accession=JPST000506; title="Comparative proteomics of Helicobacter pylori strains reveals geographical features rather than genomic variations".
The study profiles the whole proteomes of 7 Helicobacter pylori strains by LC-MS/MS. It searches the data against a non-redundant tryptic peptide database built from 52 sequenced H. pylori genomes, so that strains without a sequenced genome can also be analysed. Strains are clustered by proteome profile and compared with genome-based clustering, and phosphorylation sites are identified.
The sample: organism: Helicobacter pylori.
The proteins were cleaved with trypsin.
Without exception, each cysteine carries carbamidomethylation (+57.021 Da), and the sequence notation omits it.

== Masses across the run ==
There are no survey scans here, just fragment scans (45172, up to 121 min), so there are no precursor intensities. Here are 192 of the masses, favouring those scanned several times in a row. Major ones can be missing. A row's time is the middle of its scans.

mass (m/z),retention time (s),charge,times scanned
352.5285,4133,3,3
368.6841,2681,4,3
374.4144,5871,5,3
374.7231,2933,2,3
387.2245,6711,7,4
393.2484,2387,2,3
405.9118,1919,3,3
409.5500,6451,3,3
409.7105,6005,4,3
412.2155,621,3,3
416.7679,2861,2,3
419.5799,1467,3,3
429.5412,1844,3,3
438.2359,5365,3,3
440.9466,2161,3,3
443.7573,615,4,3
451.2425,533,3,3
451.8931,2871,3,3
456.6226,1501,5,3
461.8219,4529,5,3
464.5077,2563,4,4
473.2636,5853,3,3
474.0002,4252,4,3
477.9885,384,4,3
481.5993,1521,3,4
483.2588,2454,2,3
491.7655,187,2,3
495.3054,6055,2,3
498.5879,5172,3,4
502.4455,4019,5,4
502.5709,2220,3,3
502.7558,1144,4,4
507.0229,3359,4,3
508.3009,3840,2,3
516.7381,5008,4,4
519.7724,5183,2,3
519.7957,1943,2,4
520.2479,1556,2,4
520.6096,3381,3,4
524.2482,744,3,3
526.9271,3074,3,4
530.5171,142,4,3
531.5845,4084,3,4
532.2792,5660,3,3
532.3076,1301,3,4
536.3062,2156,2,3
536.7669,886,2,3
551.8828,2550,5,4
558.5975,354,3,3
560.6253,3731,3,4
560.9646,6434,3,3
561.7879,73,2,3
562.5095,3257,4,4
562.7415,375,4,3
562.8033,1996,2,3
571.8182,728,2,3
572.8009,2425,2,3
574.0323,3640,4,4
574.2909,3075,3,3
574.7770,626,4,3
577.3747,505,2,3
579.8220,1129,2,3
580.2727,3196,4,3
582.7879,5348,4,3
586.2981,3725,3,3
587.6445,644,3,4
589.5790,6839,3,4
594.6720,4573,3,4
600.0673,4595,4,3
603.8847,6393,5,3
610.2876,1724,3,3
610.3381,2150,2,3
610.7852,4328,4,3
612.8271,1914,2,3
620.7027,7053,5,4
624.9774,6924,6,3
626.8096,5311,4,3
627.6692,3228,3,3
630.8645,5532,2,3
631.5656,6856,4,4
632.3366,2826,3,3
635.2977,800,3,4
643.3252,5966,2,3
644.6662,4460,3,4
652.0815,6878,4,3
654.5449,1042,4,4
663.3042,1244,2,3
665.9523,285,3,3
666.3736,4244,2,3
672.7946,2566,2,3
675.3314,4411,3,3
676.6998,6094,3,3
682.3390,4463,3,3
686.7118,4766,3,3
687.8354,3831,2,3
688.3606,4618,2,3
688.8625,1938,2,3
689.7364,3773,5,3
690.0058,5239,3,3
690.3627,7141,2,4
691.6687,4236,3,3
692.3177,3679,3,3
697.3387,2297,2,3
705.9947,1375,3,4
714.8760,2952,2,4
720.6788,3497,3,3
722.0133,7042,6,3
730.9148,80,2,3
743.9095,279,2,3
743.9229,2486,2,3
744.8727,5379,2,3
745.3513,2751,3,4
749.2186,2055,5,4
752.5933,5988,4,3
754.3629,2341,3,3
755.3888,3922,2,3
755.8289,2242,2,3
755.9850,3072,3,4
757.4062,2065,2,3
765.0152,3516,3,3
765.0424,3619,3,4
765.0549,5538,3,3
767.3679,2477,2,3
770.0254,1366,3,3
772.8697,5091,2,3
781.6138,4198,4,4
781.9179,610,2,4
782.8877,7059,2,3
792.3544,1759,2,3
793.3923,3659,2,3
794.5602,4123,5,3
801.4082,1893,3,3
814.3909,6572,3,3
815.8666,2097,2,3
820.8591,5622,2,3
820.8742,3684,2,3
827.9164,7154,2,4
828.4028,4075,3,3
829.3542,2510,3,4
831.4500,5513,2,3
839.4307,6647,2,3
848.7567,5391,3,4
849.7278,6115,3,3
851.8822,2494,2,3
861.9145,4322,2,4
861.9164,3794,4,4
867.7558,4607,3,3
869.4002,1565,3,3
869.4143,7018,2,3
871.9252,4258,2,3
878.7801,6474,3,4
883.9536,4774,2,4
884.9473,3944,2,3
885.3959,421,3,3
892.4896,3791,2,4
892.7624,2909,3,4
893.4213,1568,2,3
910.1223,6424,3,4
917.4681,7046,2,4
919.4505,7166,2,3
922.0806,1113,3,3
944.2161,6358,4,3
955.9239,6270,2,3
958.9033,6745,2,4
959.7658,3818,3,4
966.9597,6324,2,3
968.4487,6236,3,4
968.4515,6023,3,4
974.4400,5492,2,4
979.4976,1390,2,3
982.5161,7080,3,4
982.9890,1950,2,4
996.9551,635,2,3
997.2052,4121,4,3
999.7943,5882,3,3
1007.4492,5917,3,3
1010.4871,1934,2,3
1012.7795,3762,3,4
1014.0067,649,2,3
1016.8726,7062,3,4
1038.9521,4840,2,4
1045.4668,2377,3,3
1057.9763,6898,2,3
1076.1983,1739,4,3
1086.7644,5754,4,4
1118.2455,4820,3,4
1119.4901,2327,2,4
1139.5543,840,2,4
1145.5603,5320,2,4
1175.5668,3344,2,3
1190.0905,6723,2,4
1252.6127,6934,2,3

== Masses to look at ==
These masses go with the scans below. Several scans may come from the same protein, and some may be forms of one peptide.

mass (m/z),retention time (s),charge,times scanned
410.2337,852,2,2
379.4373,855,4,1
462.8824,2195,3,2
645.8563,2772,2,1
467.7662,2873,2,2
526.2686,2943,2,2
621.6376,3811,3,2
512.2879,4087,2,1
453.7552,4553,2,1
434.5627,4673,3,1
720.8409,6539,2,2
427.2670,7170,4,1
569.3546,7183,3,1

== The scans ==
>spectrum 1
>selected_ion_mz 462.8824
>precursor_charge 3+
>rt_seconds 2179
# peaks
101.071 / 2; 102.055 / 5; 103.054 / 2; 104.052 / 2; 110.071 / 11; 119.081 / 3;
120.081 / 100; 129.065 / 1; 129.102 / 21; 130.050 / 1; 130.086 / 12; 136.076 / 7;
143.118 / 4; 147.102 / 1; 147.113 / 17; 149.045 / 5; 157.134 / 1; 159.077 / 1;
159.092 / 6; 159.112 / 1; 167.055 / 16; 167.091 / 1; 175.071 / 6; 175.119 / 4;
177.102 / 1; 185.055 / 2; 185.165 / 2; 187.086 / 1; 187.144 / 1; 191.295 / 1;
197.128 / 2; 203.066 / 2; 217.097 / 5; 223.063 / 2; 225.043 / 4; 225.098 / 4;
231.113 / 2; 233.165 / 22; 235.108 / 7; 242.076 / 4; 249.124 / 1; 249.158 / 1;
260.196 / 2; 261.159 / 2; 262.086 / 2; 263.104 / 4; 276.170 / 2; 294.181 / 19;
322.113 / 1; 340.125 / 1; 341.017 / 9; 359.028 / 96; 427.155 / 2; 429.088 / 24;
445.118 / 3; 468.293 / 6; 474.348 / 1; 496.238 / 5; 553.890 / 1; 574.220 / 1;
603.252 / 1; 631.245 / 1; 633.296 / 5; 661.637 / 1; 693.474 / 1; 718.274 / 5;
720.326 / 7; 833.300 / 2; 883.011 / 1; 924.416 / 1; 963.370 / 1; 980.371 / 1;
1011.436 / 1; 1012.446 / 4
Best match: LFDSGFSHSDFK 0.99
From: RelA/SpoT family protein (HGK51_03790, A0ABD7CC42)
Annotated peaks:
- Imm-H, 110.071
- Imm-F, 120.081
- y1-H2O, 129.102
- y1-NH3, 130.086
- y1, 147.113
- a2, 233.165
- b2, 261.159
- y2-H2O, 276.170
- y2, 294.181
- internal-HSD-H2O, 322.113
- internal-HSD, 340.125
- internal-SHSD, 427.155
- y4, 496.238
- y5, 633.296
- y6, 720.326
- y8, 924.416

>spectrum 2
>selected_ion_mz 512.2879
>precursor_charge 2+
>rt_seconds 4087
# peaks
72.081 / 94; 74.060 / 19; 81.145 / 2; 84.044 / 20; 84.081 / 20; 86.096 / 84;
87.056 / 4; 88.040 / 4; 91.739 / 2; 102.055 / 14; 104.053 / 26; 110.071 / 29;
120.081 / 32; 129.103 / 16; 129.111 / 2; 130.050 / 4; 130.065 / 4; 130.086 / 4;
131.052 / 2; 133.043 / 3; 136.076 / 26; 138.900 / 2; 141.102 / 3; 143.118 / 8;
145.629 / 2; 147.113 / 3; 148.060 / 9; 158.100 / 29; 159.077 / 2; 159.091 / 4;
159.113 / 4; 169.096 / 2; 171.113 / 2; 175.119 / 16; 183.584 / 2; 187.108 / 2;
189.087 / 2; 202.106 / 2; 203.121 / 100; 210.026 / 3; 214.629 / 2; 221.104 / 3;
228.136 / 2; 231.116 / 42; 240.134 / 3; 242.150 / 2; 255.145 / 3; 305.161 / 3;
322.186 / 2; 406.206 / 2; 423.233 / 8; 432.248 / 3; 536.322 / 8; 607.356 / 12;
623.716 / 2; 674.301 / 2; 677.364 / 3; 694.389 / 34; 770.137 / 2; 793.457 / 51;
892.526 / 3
Best match: MVVSALTFR 0.99
From: RelA/SpoT family protein (HGK51_03790, A0ABD7CC42)
Annotated peaks:
- Imm-V, 72.081
- Imm-T, 74.060
- Imm-L/I, 86.096
- Imm-M, 104.053
- Imm-F, 120.081
- internal-SA, 159.077
- internal-VS-CO, 159.113
- internal-VS-H2O, 169.096
- y1, 175.119
- internal-VS, 187.108
- a2, 203.121
- b2, 231.116
- y2-NH3, 305.161
- y2, 322.186
- y3-NH3, 406.206
- y3, 423.233
- y4, 536.322
- y5, 607.356
- y6-NH3, 677.364
- y6, 694.389
- y7, 793.457
- y8, 892.526

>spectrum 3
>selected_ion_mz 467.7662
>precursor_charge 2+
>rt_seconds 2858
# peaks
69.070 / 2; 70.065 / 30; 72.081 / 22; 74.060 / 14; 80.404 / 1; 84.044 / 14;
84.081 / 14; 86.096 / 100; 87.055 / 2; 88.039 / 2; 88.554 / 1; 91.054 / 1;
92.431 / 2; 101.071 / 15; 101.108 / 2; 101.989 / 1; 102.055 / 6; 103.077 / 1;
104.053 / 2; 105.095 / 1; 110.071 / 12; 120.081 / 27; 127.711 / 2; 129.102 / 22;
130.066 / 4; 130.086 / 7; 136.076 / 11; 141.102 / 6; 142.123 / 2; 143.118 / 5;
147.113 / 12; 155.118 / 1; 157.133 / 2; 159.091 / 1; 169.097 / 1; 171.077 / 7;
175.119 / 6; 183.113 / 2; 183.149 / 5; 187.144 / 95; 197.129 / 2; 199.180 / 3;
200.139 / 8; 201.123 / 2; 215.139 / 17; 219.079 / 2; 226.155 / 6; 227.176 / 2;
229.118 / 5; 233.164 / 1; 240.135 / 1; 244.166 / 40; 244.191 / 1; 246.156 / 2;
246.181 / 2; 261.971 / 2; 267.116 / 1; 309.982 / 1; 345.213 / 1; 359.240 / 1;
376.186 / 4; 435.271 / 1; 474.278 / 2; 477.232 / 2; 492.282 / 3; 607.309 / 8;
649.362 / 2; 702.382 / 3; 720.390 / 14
Best match: TLIDFTPK 0.99
From: RelA/SpoT family protein (HGK51_03790, A0ABD7CC42)
Annotated peaks:
- Imm-P, 70.065
- a1, 74.060
- Imm-K-NH3, 84.081
- Imm-L/I, 86.096
- Imm-D, 88.039
- Imm-K, 101.108
- Imm-F, 120.081
- y1-H2O, 129.102
- y1-NH3, 130.086
- y1, 147.113
- a2, 187.144
- b2-H2O, 197.129
- internal-LI-CO, 199.180
- internal-ID-CO, 201.123
- b2, 215.139
- y2-H2O, 226.155
- internal-LI, 227.176
- internal-ID, 229.118
- y2, 244.166
- y3, 345.213
- internal-IDF, 376.186
- internal-IDFT, 477.232
- y4, 492.282
- y5, 607.309
- y6-H2O, 702.382
- y6, 720.390

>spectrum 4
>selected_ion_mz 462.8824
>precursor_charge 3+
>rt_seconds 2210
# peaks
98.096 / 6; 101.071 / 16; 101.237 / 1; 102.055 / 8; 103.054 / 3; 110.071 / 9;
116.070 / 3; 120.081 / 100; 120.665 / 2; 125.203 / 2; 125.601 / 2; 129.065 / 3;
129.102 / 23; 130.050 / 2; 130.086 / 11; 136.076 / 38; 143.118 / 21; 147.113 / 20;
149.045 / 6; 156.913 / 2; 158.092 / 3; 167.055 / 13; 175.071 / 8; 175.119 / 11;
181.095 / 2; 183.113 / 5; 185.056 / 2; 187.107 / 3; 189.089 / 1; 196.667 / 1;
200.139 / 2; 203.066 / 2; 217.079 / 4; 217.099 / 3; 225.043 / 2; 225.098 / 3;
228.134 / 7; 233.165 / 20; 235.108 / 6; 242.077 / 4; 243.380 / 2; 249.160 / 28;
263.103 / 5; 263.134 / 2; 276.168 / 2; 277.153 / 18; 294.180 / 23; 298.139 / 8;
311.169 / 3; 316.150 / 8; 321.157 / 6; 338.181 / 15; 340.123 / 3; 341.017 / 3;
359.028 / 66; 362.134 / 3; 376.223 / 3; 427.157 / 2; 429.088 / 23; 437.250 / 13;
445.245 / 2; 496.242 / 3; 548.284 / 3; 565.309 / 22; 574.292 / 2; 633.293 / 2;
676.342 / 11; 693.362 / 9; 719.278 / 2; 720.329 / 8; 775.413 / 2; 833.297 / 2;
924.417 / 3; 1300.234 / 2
Same precursor as scan 1. Shared peaks include that scan's y1, y2, y4, y5, y6 and y8.
Best match: LFDSGFSHSDFK 0.99
From: RelA/SpoT family protein (HGK51_03790, A0ABD7CC42)
Annotated peaks:
- Imm-H, 110.071
- Imm-F, 120.081
- y1-H2O, 129.102
- y1-NH3, 130.086
- y1, 147.113
- a2, 233.165
- y2-H2O, 276.168
- y2-NH3, 277.153
- y2, 294.180
- internal-HSD, 340.123
- internal-SHSD, 427.157
- y4, 496.242
- y5, 633.293
- y6, 720.329
- y8, 924.417
Looks chimeric with: YIVSEVQQVYR/3 at m/z 461.91, with y1 175.119, y2 338.181, b3 376.223, y3 437.250, y4 565.309, y5 693.362

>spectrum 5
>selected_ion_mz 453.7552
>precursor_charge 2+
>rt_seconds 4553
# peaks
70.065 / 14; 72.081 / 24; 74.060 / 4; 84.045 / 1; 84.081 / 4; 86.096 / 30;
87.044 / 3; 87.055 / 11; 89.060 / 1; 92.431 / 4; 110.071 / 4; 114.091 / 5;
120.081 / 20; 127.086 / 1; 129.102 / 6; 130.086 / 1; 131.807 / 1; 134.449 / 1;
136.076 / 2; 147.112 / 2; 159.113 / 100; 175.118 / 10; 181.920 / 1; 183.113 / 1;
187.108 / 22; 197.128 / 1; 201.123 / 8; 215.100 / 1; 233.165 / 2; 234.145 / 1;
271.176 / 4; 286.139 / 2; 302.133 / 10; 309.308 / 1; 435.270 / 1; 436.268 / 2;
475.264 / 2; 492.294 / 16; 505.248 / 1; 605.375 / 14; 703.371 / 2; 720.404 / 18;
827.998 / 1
Best match: SVDIGFLR 0.99
From: RelA/SpoT family protein (HGK51_03790, A0ABD7CC42)
Annotated peaks:
- Imm-V, 72.081
- Imm-L/I, 86.096
- Imm-F, 120.081
- a2, 159.113
- y1, 175.118
- b2, 187.108
- internal-VD, 215.100
- y2-NH3, 271.176
- internal-DIG, 286.139
- b3, 302.133
- y3, 435.270
- y4-NH3, 475.264
- y4, 492.294
- y5, 605.375
- y6-NH3, 703.371
- y6, 720.404

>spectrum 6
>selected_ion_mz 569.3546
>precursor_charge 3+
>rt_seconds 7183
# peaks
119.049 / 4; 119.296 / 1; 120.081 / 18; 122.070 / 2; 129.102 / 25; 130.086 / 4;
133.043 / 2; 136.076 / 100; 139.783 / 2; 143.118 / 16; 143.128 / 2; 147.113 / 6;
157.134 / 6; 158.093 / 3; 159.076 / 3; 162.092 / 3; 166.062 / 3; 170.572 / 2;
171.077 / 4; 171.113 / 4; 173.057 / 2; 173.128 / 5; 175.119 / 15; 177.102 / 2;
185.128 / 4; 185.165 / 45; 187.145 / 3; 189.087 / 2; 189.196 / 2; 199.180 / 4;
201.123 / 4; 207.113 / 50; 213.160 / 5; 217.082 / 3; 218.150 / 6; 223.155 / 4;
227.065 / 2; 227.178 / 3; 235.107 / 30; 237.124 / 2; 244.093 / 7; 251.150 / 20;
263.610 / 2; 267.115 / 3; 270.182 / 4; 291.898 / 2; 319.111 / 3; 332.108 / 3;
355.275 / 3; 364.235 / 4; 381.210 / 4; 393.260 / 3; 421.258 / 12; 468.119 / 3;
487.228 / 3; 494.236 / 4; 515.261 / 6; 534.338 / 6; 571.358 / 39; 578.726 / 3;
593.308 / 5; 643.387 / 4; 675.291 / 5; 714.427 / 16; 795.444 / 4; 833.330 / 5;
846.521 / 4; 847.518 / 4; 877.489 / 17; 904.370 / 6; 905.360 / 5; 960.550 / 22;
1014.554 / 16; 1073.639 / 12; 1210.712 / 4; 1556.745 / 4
Best match: VLGIIHLNFKPIVSR 0.95
From: RelA/SpoT family protein (HGK51_03790, A0ABD7CC42)
Annotated peaks:
- Imm-F, 120.081
- y1-NH3, 158.093
- y1, 175.119
- a2, 185.165
- b2, 213.160
- b3, 270.182
- internal-IIH, 364.235
- internal-GIIH, 421.258
- y5, 571.358
- y7, 846.521
- y7 isotope, 847.518
- y9, 1073.639
- y10, 1210.712

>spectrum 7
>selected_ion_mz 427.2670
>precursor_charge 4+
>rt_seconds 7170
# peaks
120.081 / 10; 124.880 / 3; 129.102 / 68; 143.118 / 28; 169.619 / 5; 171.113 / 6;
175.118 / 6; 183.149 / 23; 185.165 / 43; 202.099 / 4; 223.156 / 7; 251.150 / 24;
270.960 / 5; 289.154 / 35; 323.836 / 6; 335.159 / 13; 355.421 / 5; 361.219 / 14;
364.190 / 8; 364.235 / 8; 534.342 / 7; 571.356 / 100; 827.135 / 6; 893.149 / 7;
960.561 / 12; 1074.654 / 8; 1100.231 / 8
Best match: VLGIIHLNFKPIVSR 0.80
From: RelA/SpoT family protein (HGK51_03790, A0ABD7CC42), if the peptide is right
Annotated peaks:
- Imm-F, 120.081
- y1, 175.118
- a2, 185.165
- y3, 361.219
- internal-IIH, 364.235
- y5, 571.356
- y8, 960.561

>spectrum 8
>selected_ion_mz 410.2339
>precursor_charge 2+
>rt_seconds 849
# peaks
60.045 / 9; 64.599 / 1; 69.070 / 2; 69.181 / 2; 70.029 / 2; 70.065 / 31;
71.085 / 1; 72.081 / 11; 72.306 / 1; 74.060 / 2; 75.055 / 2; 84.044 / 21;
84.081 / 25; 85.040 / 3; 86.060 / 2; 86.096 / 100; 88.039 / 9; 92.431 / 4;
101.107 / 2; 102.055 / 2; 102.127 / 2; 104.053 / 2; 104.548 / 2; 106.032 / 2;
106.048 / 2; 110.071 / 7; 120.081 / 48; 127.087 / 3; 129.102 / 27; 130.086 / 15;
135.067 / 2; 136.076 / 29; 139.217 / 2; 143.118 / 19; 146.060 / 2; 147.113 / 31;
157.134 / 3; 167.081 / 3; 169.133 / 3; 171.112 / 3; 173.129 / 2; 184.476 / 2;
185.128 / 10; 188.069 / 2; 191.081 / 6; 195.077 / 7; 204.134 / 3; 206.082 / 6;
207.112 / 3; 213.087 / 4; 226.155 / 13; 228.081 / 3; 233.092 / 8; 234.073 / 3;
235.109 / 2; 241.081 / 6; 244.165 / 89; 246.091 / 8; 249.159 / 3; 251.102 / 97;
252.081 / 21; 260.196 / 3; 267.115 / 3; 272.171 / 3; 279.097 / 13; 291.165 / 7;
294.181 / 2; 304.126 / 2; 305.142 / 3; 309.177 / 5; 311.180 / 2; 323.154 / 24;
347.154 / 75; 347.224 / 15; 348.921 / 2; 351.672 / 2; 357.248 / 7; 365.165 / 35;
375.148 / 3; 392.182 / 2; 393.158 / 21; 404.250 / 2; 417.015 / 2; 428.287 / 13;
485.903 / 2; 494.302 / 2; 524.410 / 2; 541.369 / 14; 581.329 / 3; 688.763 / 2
Best match: DYIALPK 0.98
From: RelA/SpoT family protein (HGK51_03790, A0ABD7CC42)
Annotated peaks:
- Imm-P, 70.065
- Imm-K-NH3, 84.081
- Imm-L/I, 86.096
- a1, 88.039
- Imm-K, 101.107
- y1-H2O, 129.102
- y1-NH3, 130.086
- Imm-Y, 136.076
- y1, 147.113
- internal-IA-CO, 157.134
- internal-IA, 185.128
- y2-H2O, 226.155
- y2, 244.165
- a2, 251.102
- b2, 279.097
- y3, 357.248
- b3, 392.182
- y4, 428.287
- y5, 541.369

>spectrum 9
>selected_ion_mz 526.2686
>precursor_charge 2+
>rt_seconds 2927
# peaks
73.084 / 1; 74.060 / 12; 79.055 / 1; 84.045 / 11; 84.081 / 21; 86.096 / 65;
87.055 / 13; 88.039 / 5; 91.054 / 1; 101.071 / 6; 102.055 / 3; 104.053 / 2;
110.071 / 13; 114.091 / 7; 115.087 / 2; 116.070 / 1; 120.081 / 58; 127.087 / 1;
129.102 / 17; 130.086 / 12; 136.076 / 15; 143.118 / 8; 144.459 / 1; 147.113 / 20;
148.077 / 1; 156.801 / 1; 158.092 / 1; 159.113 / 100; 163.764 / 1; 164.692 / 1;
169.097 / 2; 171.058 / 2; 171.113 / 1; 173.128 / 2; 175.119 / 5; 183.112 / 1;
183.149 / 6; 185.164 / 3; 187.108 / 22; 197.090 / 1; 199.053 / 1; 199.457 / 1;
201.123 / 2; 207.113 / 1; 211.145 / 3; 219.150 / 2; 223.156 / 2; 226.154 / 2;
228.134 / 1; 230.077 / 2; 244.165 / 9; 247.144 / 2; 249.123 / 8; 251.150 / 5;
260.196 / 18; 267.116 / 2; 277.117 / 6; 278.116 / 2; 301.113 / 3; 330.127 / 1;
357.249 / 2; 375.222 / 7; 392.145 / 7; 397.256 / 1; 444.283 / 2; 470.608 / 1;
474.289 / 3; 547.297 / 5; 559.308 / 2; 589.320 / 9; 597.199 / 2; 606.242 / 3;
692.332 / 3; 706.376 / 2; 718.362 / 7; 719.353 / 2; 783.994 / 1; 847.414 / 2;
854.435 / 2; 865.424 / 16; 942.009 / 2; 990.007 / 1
Best match: SVFEDVDLK 0.99
From: RelA/SpoT family protein (HGK51_03790, A0ABD7CC42)
Annotated peaks:
- Imm-E-H2O, 84.045
- Imm-K-NH3, 84.081
- Imm-L/I, 86.096
- Imm-D, 88.039
- Imm-E, 102.055
- Imm-F, 120.081
- y1-H2O, 129.102
- y1-NH3, 130.086
- y1, 147.113
- a2, 159.113
- b2-H2O, 169.097
- b2, 187.108
- internal-VF-CO, 219.150
- internal-VF, 247.144
- internal-FE-CO, 249.123
- y2, 260.196
- internal-FE, 277.117
- internal-DVD, 330.127
- y3, 375.222
- internal-FED, 392.145
- y4, 474.289
- y5, 589.320
- y6, 718.362
- y7-H2O, 847.414
- y7, 865.424

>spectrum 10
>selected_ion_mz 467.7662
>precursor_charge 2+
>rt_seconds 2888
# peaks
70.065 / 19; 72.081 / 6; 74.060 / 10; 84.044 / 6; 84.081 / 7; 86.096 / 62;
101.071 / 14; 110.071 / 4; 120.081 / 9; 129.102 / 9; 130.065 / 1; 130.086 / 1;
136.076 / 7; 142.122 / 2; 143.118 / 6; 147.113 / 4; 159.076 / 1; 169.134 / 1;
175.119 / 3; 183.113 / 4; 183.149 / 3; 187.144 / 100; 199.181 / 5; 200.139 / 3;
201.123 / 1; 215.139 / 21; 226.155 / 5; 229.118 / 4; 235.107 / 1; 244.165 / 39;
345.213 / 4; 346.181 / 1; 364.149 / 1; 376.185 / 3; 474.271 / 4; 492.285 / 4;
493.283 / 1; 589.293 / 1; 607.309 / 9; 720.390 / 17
The same precursor as scan 3. The peaks in common include scan 3's b2, y1, y2, y3, y4, y5 and y6.
Best match: TLIDFTPK 0.99
From: RelA/SpoT family protein (HGK51_03790, A0ABD7CC42)
Annotated peaks:
- Imm-P, 70.065
- a1, 74.060
- Imm-K-NH3, 84.081
- Imm-L/I, 86.096
- Imm-F, 120.081
- y1-H2O, 129.102
- y1-NH3, 130.086
- y1, 147.113
- a2, 187.144
- internal-ID-CO, 201.123
- b2, 215.139
- y2-H2O, 226.155
- internal-ID, 229.118
- y2, 244.165
- y3, 345.213
- internal-DFT, 364.149
- internal-IDF, 376.185
- y4-H2O, 474.271
- y4, 492.285
- y5-H2O, 589.293
- y5, 607.309
- y6, 720.390

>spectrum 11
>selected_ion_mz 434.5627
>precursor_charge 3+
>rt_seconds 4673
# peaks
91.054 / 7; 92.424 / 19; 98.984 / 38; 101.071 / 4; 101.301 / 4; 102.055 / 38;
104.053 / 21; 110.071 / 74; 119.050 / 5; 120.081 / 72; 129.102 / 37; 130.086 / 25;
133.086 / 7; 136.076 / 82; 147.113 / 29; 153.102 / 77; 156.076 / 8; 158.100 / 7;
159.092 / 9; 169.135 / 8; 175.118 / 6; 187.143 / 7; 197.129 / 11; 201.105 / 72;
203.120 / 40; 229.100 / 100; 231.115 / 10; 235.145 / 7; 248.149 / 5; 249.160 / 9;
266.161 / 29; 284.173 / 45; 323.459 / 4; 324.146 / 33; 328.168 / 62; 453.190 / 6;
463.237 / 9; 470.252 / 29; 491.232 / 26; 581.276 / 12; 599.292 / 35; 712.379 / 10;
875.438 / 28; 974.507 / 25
Best match: VPMVYIEWHK 0.99
From: RelA/SpoT family protein (HGK51_03790, A0ABD7CC42)
Annotated peaks:
- Imm-E, 102.055
- Imm-M, 104.053
- Imm-H, 110.071
- y1-H2O, 129.102
- y1-NH3, 130.086
- Imm-Y, 136.076
- y1, 147.113
- Imm-W, 159.092
- a2, 169.135
- b2, 197.129
- internal-PM-CO, 201.105
- internal-MV-CO, 203.120
- internal-PM, 229.100
- internal-MV, 231.115
- y2-H2O, 266.161
- y2, 284.173
- internal-WH, 324.146
- b3, 328.168
- internal-EWH, 453.190
- y3, 470.252
- internal-PMVY, 491.232
- y4-H2O, 581.276
- y4, 599.292
- y5, 712.379
- y6, 875.438
- y7, 974.507

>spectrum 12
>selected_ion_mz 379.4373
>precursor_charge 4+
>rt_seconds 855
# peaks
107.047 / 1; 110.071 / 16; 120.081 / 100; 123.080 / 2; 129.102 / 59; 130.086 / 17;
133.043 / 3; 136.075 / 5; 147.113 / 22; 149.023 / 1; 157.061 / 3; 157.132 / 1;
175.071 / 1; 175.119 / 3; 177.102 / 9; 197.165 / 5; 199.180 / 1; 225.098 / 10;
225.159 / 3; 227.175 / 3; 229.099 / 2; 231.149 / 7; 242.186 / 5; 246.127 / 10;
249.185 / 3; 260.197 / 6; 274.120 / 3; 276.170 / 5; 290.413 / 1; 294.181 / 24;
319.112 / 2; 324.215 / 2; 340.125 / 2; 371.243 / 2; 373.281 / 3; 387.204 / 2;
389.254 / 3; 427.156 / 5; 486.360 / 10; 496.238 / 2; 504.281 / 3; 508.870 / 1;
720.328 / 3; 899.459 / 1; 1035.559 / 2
Compared with scan 1, this peptide measures about 128.09 Da heavier. Shared peaks include scan 1's y1, y2, y4 and y6. Moved by the same mass: scan 1's b2 to 389.254 (b3 here).
Best match: KLFDSGFSHSDFK 0.99
From: RelA/SpoT family protein (HGK51_03790, A0ABD7CC42)
Annotated peaks:
- Imm-H, 110.071
- Imm-F, 120.081
- y1-H2O, 129.102
- y1-NH3, 130.086
- y1, 147.113
- internal-SH, 225.098
- b2-NH3, 225.159
- b2, 242.186
- y2-H2O, 276.170
- y2, 294.181
- internal-HSD, 340.125
- b3-H2O, 371.243
- b3, 389.254
- internal-SHSD, 427.156
- y4, 496.238
- b4, 504.281
- y6, 720.328

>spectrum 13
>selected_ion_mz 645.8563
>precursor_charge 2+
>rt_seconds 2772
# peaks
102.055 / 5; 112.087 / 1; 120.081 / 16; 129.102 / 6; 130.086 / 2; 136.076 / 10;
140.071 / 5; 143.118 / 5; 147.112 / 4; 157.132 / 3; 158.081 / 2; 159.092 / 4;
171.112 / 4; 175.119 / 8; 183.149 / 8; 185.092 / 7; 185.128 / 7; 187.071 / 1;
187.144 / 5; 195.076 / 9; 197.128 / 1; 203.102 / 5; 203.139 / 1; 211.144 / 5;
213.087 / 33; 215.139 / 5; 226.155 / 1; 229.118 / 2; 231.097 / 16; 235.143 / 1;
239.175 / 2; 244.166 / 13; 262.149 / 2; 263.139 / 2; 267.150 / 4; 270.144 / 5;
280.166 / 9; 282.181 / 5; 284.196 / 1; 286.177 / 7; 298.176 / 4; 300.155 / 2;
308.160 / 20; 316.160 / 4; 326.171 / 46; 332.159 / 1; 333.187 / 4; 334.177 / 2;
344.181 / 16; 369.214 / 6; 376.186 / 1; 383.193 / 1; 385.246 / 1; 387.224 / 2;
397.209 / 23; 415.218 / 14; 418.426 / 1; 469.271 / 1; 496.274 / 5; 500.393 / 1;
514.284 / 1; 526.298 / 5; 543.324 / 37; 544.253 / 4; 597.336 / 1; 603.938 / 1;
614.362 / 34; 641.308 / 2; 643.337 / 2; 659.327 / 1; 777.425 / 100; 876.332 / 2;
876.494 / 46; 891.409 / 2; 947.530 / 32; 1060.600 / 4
Best match: ETLAVYAPIASR 0.99
From: RelA/SpoT family protein (HGK51_03790, A0ABD7CC42)
Annotated peaks:
- a1, 102.055
- Imm-R-NH3, 112.087
- Imm-Y, 136.076
- internal-AV-CO, 143.118
- internal-LA-CO, 157.132
- internal-AV, 171.112
- y1, 175.119
- internal-PI-CO, 183.149
- internal-LA, 185.128
- internal-TL-CO, 187.144
- internal-TL-H2O, 197.128
- a2, 203.102
- internal-PI, 211.144
- b2-H2O, 213.087
- internal-TL, 215.139
- b2, 231.097
- internal-VY-CO, 235.143
- y2, 262.149
- internal-VY, 263.139
- internal-API, 282.181
- internal-LAV, 284.196
- internal-TLA, 286.177
- y3-NH3, 316.160
- b3-H2O, 326.171
- internal-YAP, 332.159
- y3, 333.187
- internal-AVY, 334.177
- b3, 344.181
- internal-PIAS, 369.214
- internal-TLAV, 385.246
- a4, 387.224
- b4-H2O, 397.209
- b4, 415.218
- b5-H2O, 496.274
- b5, 514.284
- y5-NH3, 526.298
- y5, 543.324
- y6-NH3, 597.336
- y6, 614.362
- y7, 777.425
- y8, 876.494
- y9, 947.530

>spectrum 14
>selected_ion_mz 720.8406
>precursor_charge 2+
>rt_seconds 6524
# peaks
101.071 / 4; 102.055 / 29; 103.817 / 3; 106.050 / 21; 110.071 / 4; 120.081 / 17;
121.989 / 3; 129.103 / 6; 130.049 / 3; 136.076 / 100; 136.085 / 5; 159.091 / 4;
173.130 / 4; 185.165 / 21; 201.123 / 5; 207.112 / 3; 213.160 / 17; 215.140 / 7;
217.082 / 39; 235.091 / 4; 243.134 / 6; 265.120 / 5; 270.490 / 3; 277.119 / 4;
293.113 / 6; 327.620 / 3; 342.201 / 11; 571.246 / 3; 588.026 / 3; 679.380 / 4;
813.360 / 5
Best match: IVELSSLDDAYES 0.90
From: a variant or close relative of RelA/SpoT family protein (HGK51_03790, A0ABD7CC42)
Annotated peaks:
- Imm-E, 102.055
- y1, 106.050
- Imm-Y, 136.076
- internal-LS-CO, 173.130
- a2, 185.165
- internal-LS, 201.123
- b2, 213.160
- internal-EL-CO, 215.140
- y2-H2O, 217.082
- y2, 235.091
- internal-EL, 243.134
- internal-YE-CO, 265.120
- internal-YE, 293.113
- b3, 342.201

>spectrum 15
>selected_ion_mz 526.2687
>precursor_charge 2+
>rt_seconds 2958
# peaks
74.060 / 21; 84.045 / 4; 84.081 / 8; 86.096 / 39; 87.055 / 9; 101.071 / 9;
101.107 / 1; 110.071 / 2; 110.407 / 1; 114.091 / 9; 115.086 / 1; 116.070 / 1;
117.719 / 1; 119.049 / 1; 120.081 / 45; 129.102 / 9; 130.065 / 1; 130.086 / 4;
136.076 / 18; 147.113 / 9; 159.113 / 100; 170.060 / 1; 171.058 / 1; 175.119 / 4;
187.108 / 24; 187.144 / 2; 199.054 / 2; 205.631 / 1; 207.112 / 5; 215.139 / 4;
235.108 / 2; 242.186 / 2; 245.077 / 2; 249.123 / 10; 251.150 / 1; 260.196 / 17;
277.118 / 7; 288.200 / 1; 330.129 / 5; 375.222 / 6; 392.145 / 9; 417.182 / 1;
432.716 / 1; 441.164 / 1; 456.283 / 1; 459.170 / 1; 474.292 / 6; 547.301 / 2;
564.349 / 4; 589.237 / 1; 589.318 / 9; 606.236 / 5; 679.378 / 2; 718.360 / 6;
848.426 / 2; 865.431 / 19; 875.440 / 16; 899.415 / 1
The same precursor as scan 9. Shared peaks include that scan's b2, y1, y2, y3, y4, y5, y6 and y7.
Best match: SVFEDVDLK 0.99
From: RelA/SpoT family protein (HGK51_03790, A0ABD7CC42)
Annotated peaks:
- Imm-E-H2O, 84.045
- Imm-K-NH3, 84.081
- Imm-L/I, 86.096
- Imm-K, 101.107
- Imm-F, 120.081
- y1-H2O, 129.102
- y1-NH3, 130.086
- y1, 147.113
- a2, 159.113
- b2, 187.108
- y2-H2O, 242.186
- internal-ED, 245.077
- internal-FE-CO, 249.123
- y2, 260.196
- internal-FE, 277.118
- internal-DVD, 330.129
- y3, 375.222
- internal-FED, 392.145
- y4-H2O, 456.283
- internal-EDVD, 459.170
- y4, 474.292
- y5, 589.318
- y6, 718.360
- y7, 865.431

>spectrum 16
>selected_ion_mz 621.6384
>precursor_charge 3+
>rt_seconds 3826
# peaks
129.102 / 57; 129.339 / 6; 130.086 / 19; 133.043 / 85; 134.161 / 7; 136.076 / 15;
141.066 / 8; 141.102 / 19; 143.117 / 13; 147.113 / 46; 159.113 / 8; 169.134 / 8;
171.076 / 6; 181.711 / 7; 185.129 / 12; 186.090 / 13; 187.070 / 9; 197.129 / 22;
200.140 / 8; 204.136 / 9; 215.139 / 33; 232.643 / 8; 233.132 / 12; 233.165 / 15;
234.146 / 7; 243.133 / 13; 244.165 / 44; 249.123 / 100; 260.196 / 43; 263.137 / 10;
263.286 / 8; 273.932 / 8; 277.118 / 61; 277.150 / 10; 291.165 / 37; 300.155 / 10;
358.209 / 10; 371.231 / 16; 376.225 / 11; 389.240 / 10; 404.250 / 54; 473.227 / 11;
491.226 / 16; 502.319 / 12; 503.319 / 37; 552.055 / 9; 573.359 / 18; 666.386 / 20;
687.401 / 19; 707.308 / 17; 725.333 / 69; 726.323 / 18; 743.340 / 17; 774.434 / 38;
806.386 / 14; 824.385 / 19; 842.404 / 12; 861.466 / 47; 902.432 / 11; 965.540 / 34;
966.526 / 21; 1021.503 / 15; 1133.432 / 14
Best match: ELEHFSVCSSNALEIK 0.99
From: RelA/SpoT family protein (HGK51_03790, A0ABD7CC42)
Annotated peaks:
- y1-H2O, 129.102
- y1-NH3, 130.086
- Imm-C(cam), 133.043
- y1, 147.113
- a2, 215.139
- b2, 243.133
- y2, 260.196
- y3-H2O, 371.231
- y3, 389.240
- b4-H2O, 491.226
- y4, 502.319
- y5, 573.359
- y6, 687.401
- b6-H2O, 725.333
- b6, 743.340
- y7, 774.434
- b7-H2O, 824.385
- b7, 842.404
- y8, 861.466
- y9, 1021.503

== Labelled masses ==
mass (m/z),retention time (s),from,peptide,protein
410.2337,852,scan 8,DYIALPK,RelA/SpoT family protein (A0ABD7CC42)
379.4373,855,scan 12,KLFDSGFSHSDFK,RelA/SpoT family protein (A0ABD7CC42)
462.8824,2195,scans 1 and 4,LFDSGFSHSDFK,RelA/SpoT family protein (A0ABD7CC42)
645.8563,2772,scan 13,ETLAVYAPIASR,RelA/SpoT family protein (A0ABD7CC42)
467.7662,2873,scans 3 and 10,TLIDFTPK,RelA/SpoT family protein (A0ABD7CC42)
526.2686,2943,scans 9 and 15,SVFEDVDLK,RelA/SpoT family protein (A0ABD7CC42)
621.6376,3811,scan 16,ELEHFSVCSSNALEIK,RelA/SpoT family protein (A0ABD7CC42)
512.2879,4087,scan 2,MVVSALTFR,RelA/SpoT family protein (A0ABD7CC42)
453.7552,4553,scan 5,SVDIGFLR,RelA/SpoT family protein (A0ABD7CC42)
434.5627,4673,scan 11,VPMVYIEWHK,RelA/SpoT family protein (A0ABD7CC42)
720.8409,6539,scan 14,IVELSSLDDAYES,a variant or close relative of RelA/SpoT family protein (A0ABD7CC42)
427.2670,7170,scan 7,VLGIIHLNFKPIVSR (uncertain),"RelA/SpoT family protein (A0ABD7CC42), if the peptide is right"
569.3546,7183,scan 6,VLGIIHLNFKPIVSR,RelA/SpoT family protein (A0ABD7CC42)

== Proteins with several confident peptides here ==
- Scans 1, 2, 3, 4, 5, 6, 8, 9, 10, 11, 12, 13, 14, 15 and 16: 12 peptides of RelA/SpoT family protein (HGK51_03790, A0ABD7CC42) or of its close relatives. Scan 7 may belong here too.